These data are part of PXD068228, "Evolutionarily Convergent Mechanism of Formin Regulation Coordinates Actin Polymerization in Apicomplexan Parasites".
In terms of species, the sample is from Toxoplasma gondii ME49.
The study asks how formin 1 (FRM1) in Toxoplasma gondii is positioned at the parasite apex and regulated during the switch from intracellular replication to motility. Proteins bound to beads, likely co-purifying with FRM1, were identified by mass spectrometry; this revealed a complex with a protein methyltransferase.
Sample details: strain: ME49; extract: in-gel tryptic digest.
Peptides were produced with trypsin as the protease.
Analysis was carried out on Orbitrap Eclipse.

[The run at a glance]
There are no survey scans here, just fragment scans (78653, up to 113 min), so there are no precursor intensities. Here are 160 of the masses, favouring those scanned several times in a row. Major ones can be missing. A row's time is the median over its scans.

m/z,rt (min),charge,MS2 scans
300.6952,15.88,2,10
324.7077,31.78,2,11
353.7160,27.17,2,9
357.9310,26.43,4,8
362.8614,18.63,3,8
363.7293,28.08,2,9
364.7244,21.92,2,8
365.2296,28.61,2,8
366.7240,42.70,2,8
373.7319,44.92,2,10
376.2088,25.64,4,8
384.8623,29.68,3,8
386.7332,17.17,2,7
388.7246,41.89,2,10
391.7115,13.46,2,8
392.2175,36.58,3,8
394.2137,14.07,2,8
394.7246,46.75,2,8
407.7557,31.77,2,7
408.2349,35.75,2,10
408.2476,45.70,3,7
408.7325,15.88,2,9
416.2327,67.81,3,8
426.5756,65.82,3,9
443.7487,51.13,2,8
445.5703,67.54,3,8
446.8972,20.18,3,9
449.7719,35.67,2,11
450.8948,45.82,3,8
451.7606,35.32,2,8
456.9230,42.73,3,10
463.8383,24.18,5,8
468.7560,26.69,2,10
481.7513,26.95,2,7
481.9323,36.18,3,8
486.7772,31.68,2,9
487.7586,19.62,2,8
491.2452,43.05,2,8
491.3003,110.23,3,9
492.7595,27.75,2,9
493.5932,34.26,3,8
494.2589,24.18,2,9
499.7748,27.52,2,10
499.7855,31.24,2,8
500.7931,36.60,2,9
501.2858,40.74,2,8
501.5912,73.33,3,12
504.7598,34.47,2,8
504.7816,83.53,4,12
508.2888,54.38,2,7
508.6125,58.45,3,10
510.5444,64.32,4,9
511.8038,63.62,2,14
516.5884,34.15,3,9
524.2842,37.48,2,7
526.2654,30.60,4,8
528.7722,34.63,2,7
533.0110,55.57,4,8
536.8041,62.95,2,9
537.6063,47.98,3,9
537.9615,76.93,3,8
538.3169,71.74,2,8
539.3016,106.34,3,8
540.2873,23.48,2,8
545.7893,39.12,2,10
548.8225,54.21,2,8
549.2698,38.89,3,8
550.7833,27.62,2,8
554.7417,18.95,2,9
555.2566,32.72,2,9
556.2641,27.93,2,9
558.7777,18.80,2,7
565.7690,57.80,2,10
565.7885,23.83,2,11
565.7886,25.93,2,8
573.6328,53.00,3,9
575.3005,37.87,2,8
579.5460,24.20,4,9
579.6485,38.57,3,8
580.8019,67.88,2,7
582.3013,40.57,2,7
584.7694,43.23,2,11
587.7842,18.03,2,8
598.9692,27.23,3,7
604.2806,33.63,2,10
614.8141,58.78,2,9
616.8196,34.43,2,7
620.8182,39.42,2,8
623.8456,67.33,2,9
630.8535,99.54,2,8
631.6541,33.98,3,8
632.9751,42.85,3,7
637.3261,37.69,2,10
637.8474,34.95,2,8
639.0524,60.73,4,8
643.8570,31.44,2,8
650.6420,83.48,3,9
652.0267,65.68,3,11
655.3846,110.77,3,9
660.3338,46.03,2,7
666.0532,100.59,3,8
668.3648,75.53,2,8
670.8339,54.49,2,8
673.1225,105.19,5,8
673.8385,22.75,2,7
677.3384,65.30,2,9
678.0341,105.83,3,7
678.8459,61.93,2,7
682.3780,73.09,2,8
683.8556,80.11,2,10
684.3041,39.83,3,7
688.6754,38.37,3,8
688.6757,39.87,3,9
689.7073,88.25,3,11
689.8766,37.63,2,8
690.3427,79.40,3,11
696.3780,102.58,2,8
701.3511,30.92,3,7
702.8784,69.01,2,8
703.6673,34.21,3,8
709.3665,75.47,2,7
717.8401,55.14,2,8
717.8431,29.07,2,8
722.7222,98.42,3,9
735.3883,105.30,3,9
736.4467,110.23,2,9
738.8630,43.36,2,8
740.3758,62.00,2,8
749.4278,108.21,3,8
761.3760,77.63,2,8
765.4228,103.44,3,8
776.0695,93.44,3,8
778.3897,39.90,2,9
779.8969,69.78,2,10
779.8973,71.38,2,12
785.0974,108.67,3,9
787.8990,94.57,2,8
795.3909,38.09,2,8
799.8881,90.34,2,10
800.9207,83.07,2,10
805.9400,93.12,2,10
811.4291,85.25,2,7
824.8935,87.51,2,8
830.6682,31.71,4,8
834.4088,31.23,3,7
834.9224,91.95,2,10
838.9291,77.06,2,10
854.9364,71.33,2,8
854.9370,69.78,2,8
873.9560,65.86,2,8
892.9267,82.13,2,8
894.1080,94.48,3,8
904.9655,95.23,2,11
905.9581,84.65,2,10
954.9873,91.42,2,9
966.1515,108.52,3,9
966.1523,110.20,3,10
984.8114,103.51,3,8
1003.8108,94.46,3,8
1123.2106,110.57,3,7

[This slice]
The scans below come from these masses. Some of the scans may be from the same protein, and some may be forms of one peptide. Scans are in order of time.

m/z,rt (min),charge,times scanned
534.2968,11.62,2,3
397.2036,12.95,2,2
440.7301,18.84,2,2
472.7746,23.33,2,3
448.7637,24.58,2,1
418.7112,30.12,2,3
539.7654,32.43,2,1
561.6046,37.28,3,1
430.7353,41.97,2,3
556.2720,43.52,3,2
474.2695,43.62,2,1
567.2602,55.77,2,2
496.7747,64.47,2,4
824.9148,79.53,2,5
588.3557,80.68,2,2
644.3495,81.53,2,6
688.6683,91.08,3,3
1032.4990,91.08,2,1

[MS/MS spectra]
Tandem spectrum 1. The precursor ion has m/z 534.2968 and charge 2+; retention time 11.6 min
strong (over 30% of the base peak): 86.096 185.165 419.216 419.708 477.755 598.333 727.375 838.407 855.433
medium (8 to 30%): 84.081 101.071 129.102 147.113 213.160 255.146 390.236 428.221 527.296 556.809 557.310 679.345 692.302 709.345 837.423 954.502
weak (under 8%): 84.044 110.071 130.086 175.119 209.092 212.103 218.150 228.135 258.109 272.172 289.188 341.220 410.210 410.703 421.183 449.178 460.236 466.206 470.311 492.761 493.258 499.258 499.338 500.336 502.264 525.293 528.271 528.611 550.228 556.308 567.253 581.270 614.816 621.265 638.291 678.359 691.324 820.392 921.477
Plausible peptides:
1. LVQEAHTAAK - firm, 99%
Source protein: Uncharacterized protein (TGME49_222350, S8GJP0)
Interpreted peaks: {"84.04": "imm. E-H2O", "84.08": "imm. K-NH3", "86.10": "imm. L/I", "101.07": "imm. Q", "110.07": "imm. H", "129.10": "y1-H2O", "130.09": "y1-NH3", "147.11": "y1", "185.17": "a2", "213.16": "b2", "218.15": "y2", "228.14": "internal VQ", "255.15": "y5-H2O 2+", "258.11": "internal QE", "289.19": "y3", "341.22": "b3", "390.24": "y4", "419.22": "y8-H2O 2+", "419.71": "y8-NH3 2+", "428.22": "y8 2+", "466.21": "internal QEAH", "477.76": "y9 2+", "525.29": "precursor-H2O 2+", "527.30": "y5", "598.33": "y6", "678.36": "b6", "727.38": "y7", "837.42": "y8-H2O", "838.41": "y8-NH3", "855.43": "y8", "921.48": "b9", "954.50": "y9"}

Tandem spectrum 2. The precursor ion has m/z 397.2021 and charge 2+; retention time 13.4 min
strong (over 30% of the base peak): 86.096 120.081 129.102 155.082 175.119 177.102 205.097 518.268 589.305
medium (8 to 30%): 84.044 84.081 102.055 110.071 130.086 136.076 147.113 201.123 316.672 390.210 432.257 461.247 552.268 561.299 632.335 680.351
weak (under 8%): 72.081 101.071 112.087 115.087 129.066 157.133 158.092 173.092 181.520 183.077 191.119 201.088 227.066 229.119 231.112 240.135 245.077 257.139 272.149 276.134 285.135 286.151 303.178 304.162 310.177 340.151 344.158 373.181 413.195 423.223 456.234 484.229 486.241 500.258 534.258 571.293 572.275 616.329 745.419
Plausible peptides:
1. GFAGASGAR - firm, 99%
Source protein: Uncharacterized protein (TGME49_222350, S8GJP0)
Interpreted peaks: {"101.07": "internal AG-CO", "112.09": "imm. R-NH3", "120.08": "imm. F", "129.07": "internal AG", "158.09": "y1-NH3", "175.12": "y1", "177.10": "a2", "205.10": "b2", "276.13": "b3", "286.15": "y3-NH3", "303.18": "y3", "373.18": "y4-NH3", "390.21": "y4", "461.25": "y5", "500.26": "y6-H2O", "518.27": "y6", "571.29": "y7-H2O", "572.28": "y7-NH3", "589.31": "y7"}
Probable second peptide in the scan: EAEDLAEKER, charge 3, m/z 397.19; its peaks: b2 201.09, y2 304.16, y3 432.26, y4 561.30, y5 632.34, y6 745.42

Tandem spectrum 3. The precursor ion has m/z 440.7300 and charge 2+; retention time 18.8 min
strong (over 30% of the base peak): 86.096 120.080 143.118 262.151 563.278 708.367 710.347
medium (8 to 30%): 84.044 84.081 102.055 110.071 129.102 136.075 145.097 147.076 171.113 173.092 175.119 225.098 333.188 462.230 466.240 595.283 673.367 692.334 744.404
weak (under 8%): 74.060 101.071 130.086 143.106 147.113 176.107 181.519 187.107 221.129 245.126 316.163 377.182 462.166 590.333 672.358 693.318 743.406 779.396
Plausible peptides:
1. TALEQYR - firm, 99%
Source protein: Uncharacterized protein (TGME49_222350, S8GJP0)
Interpreted peaks: {"74.06": "a1", "84.04": "imm. E-H2O", "86.10": "imm. L/I", "101.07": "imm. Q", "102.06": "imm. E", "136.08": "imm. Y", "145.10": "a2", "173.09": "b2", "175.12": "y1", "466.24": "y3", "595.28": "y4", "708.37": "y5", "779.40": "y6"}

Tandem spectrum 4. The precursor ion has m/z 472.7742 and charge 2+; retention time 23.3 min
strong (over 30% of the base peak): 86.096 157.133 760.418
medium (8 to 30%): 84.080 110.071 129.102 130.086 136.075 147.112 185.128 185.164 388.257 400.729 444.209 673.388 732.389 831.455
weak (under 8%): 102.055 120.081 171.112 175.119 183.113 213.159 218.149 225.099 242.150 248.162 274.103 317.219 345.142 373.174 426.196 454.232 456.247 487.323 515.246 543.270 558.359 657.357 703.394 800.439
Plausible peptides:
1. LASDAVAVAK - firm, 99%
Source protein: Uncharacterized protein (TGME49_222350, S8GJP0)
Interpreted peaks: {"84.08": "imm. K-NH3", "86.10": "imm. L/I", "129.10": "y1-H2O", "130.09": "y1-NH3", "147.11": "y1", "157.13": "a2", "171.11": "internal AV", "185.13": "b2", "218.15": "y2", "242.15": "internal AVA", "274.10": "internal ASD", "317.22": "y3", "345.14": "internal ASDA", "388.26": "y4", "487.32": "y5", "558.36": "y6", "673.39": "y7", "760.42": "y8", "831.46": "y9"}

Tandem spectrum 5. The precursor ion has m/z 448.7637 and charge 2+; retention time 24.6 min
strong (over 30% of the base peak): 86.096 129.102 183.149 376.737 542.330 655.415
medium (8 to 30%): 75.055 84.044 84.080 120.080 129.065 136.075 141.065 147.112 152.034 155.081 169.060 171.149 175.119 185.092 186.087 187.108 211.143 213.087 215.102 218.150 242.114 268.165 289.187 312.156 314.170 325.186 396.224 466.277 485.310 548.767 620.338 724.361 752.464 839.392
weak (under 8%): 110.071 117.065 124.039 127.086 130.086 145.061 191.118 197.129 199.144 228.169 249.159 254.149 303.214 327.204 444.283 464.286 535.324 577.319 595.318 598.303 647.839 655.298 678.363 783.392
Plausible peptides:
1. SGPLGPVAAK - firm, 99%
Source protein: Uncharacterized protein (TGME49_222350, S8GJP0)
Interpreted peaks: {"84.08": "imm. K-NH3", "86.10": "imm. L/I", "117.07": "a2", "129.10": "y1-H2O", "130.09": "y1-NH3", "145.06": "b2", "147.11": "y1", "218.15": "y2", "242.11": "b3", "254.15": "internal GPV", "268.17": "internal GPL", "289.19": "y3", "325.19": "internal GPLG", "376.74": "y8 2+", "464.29": "internal PLGPV", "485.31": "y5", "535.32": "internal PLGPVA", "542.33": "y6", "655.42": "y7", "752.46": "y8"}

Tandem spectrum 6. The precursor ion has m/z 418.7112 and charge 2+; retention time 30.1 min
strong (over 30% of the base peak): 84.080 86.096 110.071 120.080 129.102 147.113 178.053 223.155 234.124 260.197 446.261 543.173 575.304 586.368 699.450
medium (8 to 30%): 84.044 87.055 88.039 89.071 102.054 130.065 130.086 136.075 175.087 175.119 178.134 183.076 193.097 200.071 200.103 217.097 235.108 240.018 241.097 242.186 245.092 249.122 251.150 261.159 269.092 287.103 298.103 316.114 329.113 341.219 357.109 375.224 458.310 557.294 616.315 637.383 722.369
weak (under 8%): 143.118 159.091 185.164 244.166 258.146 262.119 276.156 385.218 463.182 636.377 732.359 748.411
Plausible peptides:
1. NFEADLK - firm, 99%
Source protein: Uncharacterized protein (TGME49_222350, S8GJP0)
Interpreted peaks: {"84.04": "imm. E-H2O", "84.08": "imm. K-NH3", "86.10": "imm. L/I", "87.06": "a1", "88.04": "imm. D", "102.05": "imm. E", "120.08": "imm. F", "129.10": "y1-H2O", "130.09": "y1-NH3", "147.11": "y1", "234.12": "a2", "242.19": "y2-H2O", "245.09": "b2-NH3", "260.20": "y2", "262.12": "b2", "298.10": "internal EAD-H2O", "316.11": "internal EAD", "375.22": "y3", "446.26": "y4", "463.18": "internal FEAD", "557.29": "y5-H2O", "575.30": "y5", "722.37": "y6"}

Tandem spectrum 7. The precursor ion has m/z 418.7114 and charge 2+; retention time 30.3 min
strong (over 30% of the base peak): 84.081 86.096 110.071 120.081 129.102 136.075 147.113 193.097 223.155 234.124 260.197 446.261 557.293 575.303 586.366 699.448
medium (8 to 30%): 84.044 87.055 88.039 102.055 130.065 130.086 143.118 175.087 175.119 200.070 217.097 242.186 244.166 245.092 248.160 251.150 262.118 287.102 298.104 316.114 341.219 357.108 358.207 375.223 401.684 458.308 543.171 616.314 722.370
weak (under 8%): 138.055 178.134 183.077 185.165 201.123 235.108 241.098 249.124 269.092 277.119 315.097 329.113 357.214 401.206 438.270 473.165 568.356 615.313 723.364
Same precursor as scan 6 and at about the same time. Recurring here: scan 6's b2, y1, y2, y3, y4, y5 and y6.
Plausible peptides:
1. NFEADLK - firm, 99%
Source protein: Uncharacterized protein (TGME49_222350, S8GJP0)
Interpreted peaks: {"84.04": "imm. E-H2O", "84.08": "imm. K-NH3", "86.10": "imm. L/I", "87.06": "a1", "88.04": "imm. D", "102.06": "imm. E", "120.08": "imm. F", "129.10": "y1-H2O", "130.09": "y1-NH3", "147.11": "y1", "234.12": "a2", "242.19": "y2-H2O", "245.09": "b2-NH3", "249.12": "internal FE-CO", "260.20": "y2", "262.12": "b2", "277.12": "internal FE", "298.10": "internal EAD-H2O", "316.11": "internal EAD", "357.21": "y3-H2O", "375.22": "y3", "446.26": "y4", "557.29": "y5-H2O", "575.30": "y5", "722.37": "y6"}

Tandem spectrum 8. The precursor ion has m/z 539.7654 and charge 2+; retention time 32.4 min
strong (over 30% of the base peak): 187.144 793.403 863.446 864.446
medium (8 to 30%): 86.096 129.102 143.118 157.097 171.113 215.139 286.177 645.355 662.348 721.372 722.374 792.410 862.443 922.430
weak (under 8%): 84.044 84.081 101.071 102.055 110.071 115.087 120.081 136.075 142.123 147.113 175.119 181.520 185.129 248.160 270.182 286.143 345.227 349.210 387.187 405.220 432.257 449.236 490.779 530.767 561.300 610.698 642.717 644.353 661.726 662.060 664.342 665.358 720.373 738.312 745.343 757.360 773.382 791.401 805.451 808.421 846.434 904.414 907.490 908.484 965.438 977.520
Plausible peptides:
1. GVEMTESGLR - firm, 99%
Source protein: Uncharacterized protein (TGME49_222350, S8GJP0)
Interpreted peaks: {"84.04": "imm. E-H2O", "86.10": "imm. L/I", "102.06": "imm. E", "129.10": "a2", "157.10": "b2", "175.12": "y1", "286.14": "b3", "345.23": "y3", "387.19": "internal ESGL", "432.26": "y4", "561.30": "y5", "662.35": "y6", "904.41": "b9", "922.43": "y8"}
Probable second peptide in the scan: TLAAGWQTTK, charge 2, m/z 538.79; its peaks: y1 147.11, b2 215.14, y2 248.16, b3 286.18, y3 349.21, y6 720.37, y7 791.40, y8 862.44

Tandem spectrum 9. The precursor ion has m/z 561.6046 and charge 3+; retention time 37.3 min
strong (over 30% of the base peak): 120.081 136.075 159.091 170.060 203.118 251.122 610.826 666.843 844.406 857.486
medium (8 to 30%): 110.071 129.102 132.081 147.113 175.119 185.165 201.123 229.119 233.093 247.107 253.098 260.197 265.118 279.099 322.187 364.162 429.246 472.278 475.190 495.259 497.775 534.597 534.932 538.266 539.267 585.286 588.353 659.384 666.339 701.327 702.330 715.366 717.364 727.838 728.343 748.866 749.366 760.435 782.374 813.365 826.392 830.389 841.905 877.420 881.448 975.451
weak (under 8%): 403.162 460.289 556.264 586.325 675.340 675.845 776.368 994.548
Plausible peptides:
1. WM[Oxidation]EPEHPTAQTAIR - firm, 99%
Source protein: Uncharacterized protein (TGME49_222350, S8GJP0)
Interpreted peaks: {"110.07": "imm. H", "159.09": "imm. W", "175.12": "y1", "364.16": "internal PEH", "429.25": "y8 2+", "460.29": "y4", "497.78": "y9 2+", "588.35": "y5", "610.83": "y11 2+", "659.38": "y6", "666.34": "y12-H2O 2+", "666.84": "y12-NH3 2+", "675.34": "y12 2+", "675.85": "y12 2+ isotope", "748.87": "y13 2+", "749.37": "y13 2+ isotope", "760.44": "y7", "841.91": "precursor 2+", "857.49": "y8", "994.55": "y9"}

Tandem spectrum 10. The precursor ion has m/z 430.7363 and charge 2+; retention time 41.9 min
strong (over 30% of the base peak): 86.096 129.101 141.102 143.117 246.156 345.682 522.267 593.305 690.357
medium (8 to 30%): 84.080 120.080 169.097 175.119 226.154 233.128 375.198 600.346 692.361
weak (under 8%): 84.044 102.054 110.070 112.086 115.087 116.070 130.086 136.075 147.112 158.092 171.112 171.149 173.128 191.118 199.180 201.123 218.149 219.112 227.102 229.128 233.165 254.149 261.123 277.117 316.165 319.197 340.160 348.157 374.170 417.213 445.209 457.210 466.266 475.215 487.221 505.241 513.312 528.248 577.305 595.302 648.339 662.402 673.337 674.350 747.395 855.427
Plausible peptides:
1. GLPAFEAR - firm, 99%
Source protein: Uncharacterized protein (TGME49_222350, S8GJP0)
Interpreted peaks: {"84.04": "imm. E-H2O", "86.10": "imm. L/I", "102.05": "imm. E", "112.09": "imm. R-NH3", "120.08": "imm. F", "141.10": "internal PA-CO", "143.12": "a2", "158.09": "y1-NH3", "169.10": "internal PA", "171.11": "b2", "175.12": "y1", "191.12": "internal AF-CO", "219.11": "internal AF", "229.13": "y2-NH3", "246.16": "y2", "277.12": "internal FE", "316.17": "internal PAF", "345.68": "y6 2+", "348.16": "internal AFE", "375.20": "y3", "445.21": "internal PAFE", "505.24": "y4-NH3", "522.27": "y4", "593.31": "y5", "673.34": "y6-NH3", "690.36": "y6"}

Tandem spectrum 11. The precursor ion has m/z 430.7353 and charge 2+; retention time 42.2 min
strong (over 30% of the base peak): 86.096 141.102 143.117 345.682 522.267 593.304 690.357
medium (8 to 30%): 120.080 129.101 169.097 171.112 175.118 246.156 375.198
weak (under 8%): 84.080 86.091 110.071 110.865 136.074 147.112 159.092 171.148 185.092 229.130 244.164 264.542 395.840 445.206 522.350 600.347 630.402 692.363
Same precursor as scan 10 and at about the same time. Shared peaks include scan 10's b2, y1, y2, y3, y4, y5, y6 and y6 2+.
Plausible peptides:
1. GLPAFEAR - firm, 99%
Source protein: Uncharacterized protein (TGME49_222350, S8GJP0)
Interpreted peaks: {"86.10": "imm. L/I", "120.08": "imm. F", "141.10": "internal PA-CO", "143.12": "a2", "169.10": "internal PA", "171.11": "b2", "175.12": "y1", "229.13": "y2-NH3", "246.16": "y2", "345.68": "y6 2+", "375.20": "y3", "445.21": "internal PAFE", "522.27": "y4", "593.30": "y5", "690.36": "y6"}

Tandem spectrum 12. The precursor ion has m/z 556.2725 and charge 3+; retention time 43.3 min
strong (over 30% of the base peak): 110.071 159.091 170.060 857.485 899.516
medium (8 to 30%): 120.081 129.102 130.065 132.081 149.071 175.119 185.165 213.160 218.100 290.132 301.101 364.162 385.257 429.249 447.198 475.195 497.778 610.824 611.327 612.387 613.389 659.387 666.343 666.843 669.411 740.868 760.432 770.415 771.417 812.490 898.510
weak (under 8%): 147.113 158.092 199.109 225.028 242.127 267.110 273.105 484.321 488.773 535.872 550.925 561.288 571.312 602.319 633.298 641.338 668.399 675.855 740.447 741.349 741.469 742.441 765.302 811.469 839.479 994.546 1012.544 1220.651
Compared with scan 9, the neutral mass is about 16.00 Da lighter. Recurring here: scan 9's y1, y6, y7, y8, y8 2+, y9, y9 2+ and y11 2+. Shifted by that mass, divided by the ion's charge: scan 9's y13 2+ to 740.87.
Plausible peptides:
1. WMEPEHPTAQTAIR - firm, 99%
Source protein: Uncharacterized protein (TGME49_222350, S8GJP0)
Interpreted peaks: {"110.07": "imm. H", "158.09": "y1-NH3", "159.09": "imm. W", "175.12": "y1", "199.11": "internal PT", "267.11": "internal EH", "290.13": "a2", "364.16": "internal PEH", "429.25": "y8 2+", "488.77": "y9-H2O 2+", "497.78": "y9 2+", "602.32": "y11-NH3 2+", "610.82": "y11 2+", "611.33": "y11 2+ isotope", "633.30": "internal PEHPTA", "659.39": "y6", "666.34": "y12-H2O 2+", "666.84": "y12-H2O 2+ isotope", "740.87": "y13 2+", "760.43": "y7", "839.48": "y8-H2O", "857.49": "y8", "994.55": "y9", "1220.65": "y11"}
Probable second peptide in the scan: VLSAQQVPLR, charge 2, m/z 555.84; its peaks: b2 213.16, y3 385.26, y5 612.39, y6 740.45, y8 898.51

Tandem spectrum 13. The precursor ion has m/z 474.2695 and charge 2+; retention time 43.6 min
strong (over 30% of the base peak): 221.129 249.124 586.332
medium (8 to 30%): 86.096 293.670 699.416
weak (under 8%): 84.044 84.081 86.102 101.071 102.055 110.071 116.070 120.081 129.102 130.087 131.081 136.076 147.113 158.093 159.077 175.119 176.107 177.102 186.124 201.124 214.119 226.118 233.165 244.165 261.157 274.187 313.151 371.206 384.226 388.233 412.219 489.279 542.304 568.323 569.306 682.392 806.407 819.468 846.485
Plausible peptides:
1. TFIPTNVR - firm, 99%
Source protein: Uncharacterized protein (TGME49_222350, S8GJP0)
Interpreted peaks: {"86.10": "imm. L/I", "120.08": "imm. F", "158.09": "y1-NH3", "175.12": "y1", "186.12": "internal NV-CO", "214.12": "internal NV", "221.13": "a2", "249.12": "b2", "274.19": "y2", "293.67": "y5 2+", "313.15": "internal PTN", "371.21": "y3-NH3", "388.23": "y3", "412.22": "internal PTNV", "489.28": "y4", "568.32": "y5-H2O", "569.31": "y5-NH3", "586.33": "y5", "682.39": "y6-NH3", "699.42": "y6", "846.49": "y7"}

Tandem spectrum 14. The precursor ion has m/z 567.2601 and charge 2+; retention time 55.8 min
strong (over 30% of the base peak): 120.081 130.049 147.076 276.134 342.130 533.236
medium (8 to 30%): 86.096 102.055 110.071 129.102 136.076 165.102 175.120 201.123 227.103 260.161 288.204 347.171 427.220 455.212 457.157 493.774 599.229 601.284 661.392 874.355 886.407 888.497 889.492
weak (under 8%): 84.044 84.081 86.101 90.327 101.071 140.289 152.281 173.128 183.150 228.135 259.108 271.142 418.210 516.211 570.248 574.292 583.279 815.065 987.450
Plausible peptides:
1. FQAADPEDLQ - firm, 99%
Source protein: Uncharacterized protein (TGME49_222350, S8GJP0)
Interpreted peaks: {"84.04": "imm. E-H2O", "86.10": "imm. L/I", "101.07": "imm. Q", "102.06": "imm. E", "120.08": "imm. F", "130.05": "y1-NH3", "147.08": "y1", "227.10": "internal PE", "259.11": "b2-NH3", "260.16": "y2", "271.14": "internal QAA", "276.13": "b2", "342.13": "internal DPE", "347.17": "b3", "418.21": "b4", "455.21": "internal PEDL", "457.16": "internal DPED", "516.21": "b5-NH3", "533.24": "b5", "583.28": "y5-H2O", "601.28": "y5", "874.36": "b8", "987.45": "b9"}

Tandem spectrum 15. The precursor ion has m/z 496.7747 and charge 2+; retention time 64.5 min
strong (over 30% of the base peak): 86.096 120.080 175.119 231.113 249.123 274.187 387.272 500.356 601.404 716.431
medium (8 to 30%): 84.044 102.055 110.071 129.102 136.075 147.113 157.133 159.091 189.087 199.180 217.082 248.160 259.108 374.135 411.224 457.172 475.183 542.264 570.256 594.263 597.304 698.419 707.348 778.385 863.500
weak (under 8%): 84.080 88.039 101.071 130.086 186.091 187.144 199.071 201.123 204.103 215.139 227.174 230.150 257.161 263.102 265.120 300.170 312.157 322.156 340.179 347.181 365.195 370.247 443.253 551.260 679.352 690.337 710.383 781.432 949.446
Plausible peptides:
1. EFDTLIVR - firm, 99%
Source protein: Uncharacterized protein (TGME49_222350, S8GJP0)
Interpreted peaks: {"84.04": "imm. E-H2O", "86.10": "imm. L/I", "88.04": "imm. D", "102.06": "a1", "120.08": "imm. F", "175.12": "y1", "187.14": "internal TL-CO", "189.09": "internal DT-CO", "199.07": "internal DT-H2O", "199.18": "internal LI-CO", "215.14": "internal TL", "217.08": "internal DT", "227.17": "internal LI", "249.12": "a2", "257.16": "y2-NH3", "259.11": "b2-H2O", "263.10": "internal FD", "274.19": "y2", "370.25": "y3-NH3", "374.14": "b3-H2O", "387.27": "y3", "443.25": "internal DTLI", "475.18": "b4-H2O", "500.36": "y4", "601.40": "y5", "698.42": "y6-H2O", "716.43": "y6", "863.50": "y7"}

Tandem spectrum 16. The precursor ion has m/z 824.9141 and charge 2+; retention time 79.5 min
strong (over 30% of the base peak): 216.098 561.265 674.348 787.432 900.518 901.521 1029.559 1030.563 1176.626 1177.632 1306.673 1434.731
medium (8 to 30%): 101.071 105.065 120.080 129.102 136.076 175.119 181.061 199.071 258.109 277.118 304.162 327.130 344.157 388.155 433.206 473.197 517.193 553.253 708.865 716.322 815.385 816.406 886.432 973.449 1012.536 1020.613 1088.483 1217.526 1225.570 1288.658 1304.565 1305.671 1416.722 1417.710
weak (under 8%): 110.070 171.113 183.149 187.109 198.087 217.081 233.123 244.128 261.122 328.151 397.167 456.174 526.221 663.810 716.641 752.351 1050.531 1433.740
Plausible peptides:
1. SQQEFELLLQEER - firm, 99%
Source protein: Uncharacterized protein (TGME49_222350, S8GJP0)
Interpreted peaks: {"101.07": "imm. Q", "120.08": "imm. F", "175.12": "y1", "198.09": "b2-H2O", "199.07": "b2-NH3", "216.10": "b2", "258.11": "internal QE", "277.12": "internal EF", "304.16": "y2", "327.13": "b3-NH3", "344.16": "b3", "433.21": "y3", "456.17": "b4-NH3", "473.20": "b4", "561.27": "y4", "674.35": "y5", "787.43": "y6", "816.41": "precursor-NH3 2+", "900.52": "y7", "1012.54": "y8-NH3", "1029.56": "y8", "1176.63": "y9", "1288.66": "y10-NH3", "1305.67": "y10", "1433.74": "y11"}

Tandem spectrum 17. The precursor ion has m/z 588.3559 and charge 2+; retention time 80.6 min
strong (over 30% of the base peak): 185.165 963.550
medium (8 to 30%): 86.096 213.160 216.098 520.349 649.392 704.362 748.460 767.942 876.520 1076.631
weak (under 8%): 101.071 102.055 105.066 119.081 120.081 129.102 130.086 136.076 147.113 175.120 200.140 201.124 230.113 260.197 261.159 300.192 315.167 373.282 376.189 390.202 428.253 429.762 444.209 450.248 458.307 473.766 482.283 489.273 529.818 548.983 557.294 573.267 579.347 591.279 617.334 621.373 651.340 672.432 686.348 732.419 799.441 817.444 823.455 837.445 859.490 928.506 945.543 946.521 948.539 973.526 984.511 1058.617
Plausible peptides:
1. VLSQVEFLIK - firm, 99%
Source protein: Uncharacterized protein (TGME49_222350, S8GJP0)
Interpreted peaks: {"86.10": "imm. L/I", "101.07": "imm. Q", "102.06": "imm. E", "120.08": "imm. F", "129.10": "y1-H2O", "130.09": "y1-NH3", "147.11": "y1", "185.17": "a2", "201.12": "internal LS", "213.16": "b2", "216.10": "internal SQ", "260.20": "y2", "261.16": "internal FL", "300.19": "b3", "315.17": "internal SQV", "373.28": "y3", "376.19": "internal VEF", "390.20": "internal EFL", "428.25": "b4", "429.76": "y7-H2O 2+", "444.21": "internal SQVE", "473.77": "y8-NH3 2+", "482.28": "y8 2+", "489.27": "internal VEFL", "520.35": "y4", "529.82": "y9-H2O 2+", "579.35": "precursor-H2O 2+", "649.39": "y5", "748.46": "y6", "859.49": "y7-NH3", "876.52": "y7", "945.54": "y8-H2O", "946.52": "y8-NH3", "963.55": "y8", "1058.62": "y9-H2O", "1076.63": "y9"}

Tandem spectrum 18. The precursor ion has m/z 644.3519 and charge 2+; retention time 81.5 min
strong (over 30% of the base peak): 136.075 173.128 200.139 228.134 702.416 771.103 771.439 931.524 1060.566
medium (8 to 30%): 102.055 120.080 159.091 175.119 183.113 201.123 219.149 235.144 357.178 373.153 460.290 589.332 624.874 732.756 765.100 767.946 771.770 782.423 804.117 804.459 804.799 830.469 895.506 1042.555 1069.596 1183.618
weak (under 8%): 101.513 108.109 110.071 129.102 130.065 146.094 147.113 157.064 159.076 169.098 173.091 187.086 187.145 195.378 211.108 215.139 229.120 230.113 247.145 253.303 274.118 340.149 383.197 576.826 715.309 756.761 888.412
Plausible peptides:
1. NLETQLEALTR - firm, 99%
Source protein: Uncharacterized protein (TGME49_222350, S8GJP0)
Interpreted peaks: {"102.06": "imm. E", "175.12": "y1", "187.15": "internal LT-CO", "200.14": "a2", "211.11": "b2-NH3", "215.14": "internal LT", "228.13": "b2", "230.11": "internal TQ", "340.15": "b3-NH3", "357.18": "b3", "460.29": "y4", "589.33": "y5", "702.42": "y6", "830.47": "y7", "931.52": "y8", "1042.56": "y9-H2O", "1060.57": "y9"}

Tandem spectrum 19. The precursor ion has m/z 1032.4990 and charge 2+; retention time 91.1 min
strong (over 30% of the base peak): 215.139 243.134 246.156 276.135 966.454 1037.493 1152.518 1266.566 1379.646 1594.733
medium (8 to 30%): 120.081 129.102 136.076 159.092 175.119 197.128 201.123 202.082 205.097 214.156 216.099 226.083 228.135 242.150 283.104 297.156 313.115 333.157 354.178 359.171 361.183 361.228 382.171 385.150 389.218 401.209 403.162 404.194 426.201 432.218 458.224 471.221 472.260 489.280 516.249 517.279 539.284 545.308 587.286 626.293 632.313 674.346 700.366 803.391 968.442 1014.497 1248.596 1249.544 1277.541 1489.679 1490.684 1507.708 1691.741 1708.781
Plausible peptides:
1. ELLNSQLNDAYEELADAR - firm, 99%
Source protein: Uncharacterized protein (TGME49_222350, S8GJP0)
Interpreted peaks: {"136.08": "imm. Y", "175.12": "y1", "202.08": "internal NS", "214.16": "internal QL-CO", "215.14": "a2", "216.10": "internal SQ", "228.14": "internal LN", "242.15": "internal QL", "243.13": "b2", "246.16": "y2", "361.18": "y3", "432.22": "y4", "471.22": "internal QLND", "539.28": "b5-H2O", "545.31": "y5", "674.35": "y6", "803.39": "y7", "966.45": "y8", "1037.49": "y9", "1152.52": "y10", "1249.54": "y11-NH3", "1266.57": "y11", "1379.65": "y12", "1489.68": "y13-H2O", "1490.68": "y13-NH3", "1507.71": "y13", "1594.73": "y14", "1691.74": "y15-NH3", "1708.78": "y15"}

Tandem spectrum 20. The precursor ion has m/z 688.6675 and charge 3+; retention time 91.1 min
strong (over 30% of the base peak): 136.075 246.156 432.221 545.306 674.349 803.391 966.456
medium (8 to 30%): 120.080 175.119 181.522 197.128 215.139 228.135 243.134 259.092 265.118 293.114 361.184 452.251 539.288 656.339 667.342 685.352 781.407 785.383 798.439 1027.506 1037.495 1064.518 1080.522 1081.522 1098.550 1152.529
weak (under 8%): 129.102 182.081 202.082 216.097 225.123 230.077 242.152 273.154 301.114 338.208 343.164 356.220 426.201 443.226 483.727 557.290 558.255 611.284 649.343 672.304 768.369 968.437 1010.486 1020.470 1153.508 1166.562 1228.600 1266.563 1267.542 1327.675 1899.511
The same neutral mass as scan 19, at another charge and at about the same time. The peaks in common include scan 19's y4, y5, y6, y7, y8, y9, y10 and y11.
Plausible peptides:
1. ELLNSQLNDAYEELADAR - firm, 99%
Source protein: Uncharacterized protein (TGME49_222350, S8GJP0)
Interpreted peaks: {"136.08": "imm. Y", "175.12": "y1", "202.08": "internal NS", "215.14": "a2", "216.10": "internal SQ", "225.12": "b2-H2O", "228.14": "internal LN", "230.08": "internal ND", "242.15": "internal QL", "243.13": "b2", "246.16": "y2", "259.09": "internal EE", "265.12": "internal YE-CO", "273.15": "y5 2+", "293.11": "internal YE", "301.11": "internal NDA", "338.21": "b3-H2O", "343.16": "internal LND", "356.22": "b3", "361.18": "y3", "432.22": "y4", "443.23": "internal LNSQ", "452.25": "b4-H2O", "483.73": "y8 2+", "539.29": "b5-H2O", "545.31": "y5", "557.29": "b5", "656.34": "y6-H2O", "667.34": "b6-H2O", "674.35": "y6", "685.35": "b6", "781.41": "b7-NH3", "785.38": "y7-H2O", "798.44": "b7", "803.39": "y7", "966.46": "y8", "1010.49": "b9-NH3", "1020.47": "y9-NH3", "1027.51": "b9", "1037.50": "y9", "1081.52": "b10-NH3", "1098.55": "b10", "1152.53": "y10", "1266.56": "y11"}

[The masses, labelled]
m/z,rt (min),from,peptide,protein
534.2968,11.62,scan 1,LVQEAHTAAK,Uncharacterized protein (S8GJP0)
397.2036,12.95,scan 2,GFAGASGAR,Uncharacterized protein (S8GJP0)
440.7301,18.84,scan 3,TALEQYR,Uncharacterized protein (S8GJP0)
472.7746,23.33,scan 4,LASDAVAVAK,Uncharacterized protein (S8GJP0)
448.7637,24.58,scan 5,SGPLGPVAAK,Uncharacterized protein (S8GJP0)
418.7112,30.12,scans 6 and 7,NFEADLK,Uncharacterized protein (S8GJP0)
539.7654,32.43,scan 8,GVEMTESGLR,Uncharacterized protein (S8GJP0)
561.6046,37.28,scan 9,WM[Oxidation]EPEHPTAQTAIR,Uncharacterized protein (S8GJP0)
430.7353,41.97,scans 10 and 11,GLPAFEAR,Uncharacterized protein (S8GJP0)
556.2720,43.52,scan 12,WMEPEHPTAQTAIR,Uncharacterized protein (S8GJP0)
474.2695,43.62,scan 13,TFIPTNVR,Uncharacterized protein (S8GJP0)
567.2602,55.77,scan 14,FQAADPEDLQ,Uncharacterized protein (S8GJP0)
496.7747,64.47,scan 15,EFDTLIVR,Uncharacterized protein (S8GJP0)
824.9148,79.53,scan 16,SQQEFELLLQEER,Uncharacterized protein (S8GJP0)
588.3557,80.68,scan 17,VLSQVEFLIK,Uncharacterized protein (S8GJP0)
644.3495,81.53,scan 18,NLETQLEALTR,Uncharacterized protein (S8GJP0)
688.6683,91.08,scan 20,ELLNSQLNDAYEELADAR,Uncharacterized protein (S8GJP0)
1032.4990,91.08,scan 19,ELLNSQLNDAYEELADAR,Uncharacterized protein (S8GJP0)

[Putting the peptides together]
- Scans 1, 2, 3, 4, 5, 6, 7, 8, 9, 10, 11, 12, 13, 14, 15, 16, 17, 18, 19 and 20: 16 peptides of Uncharacterized protein (TGME49_222350, S8GJP0). These scans cover residues 14-23, 28-35, 66-76, 93-110, 117-125, 131-165, 197-206, 211-220, 243-249, 254-260, 262-271, 294-301, 362-371 and 401-410 of its 410 residues.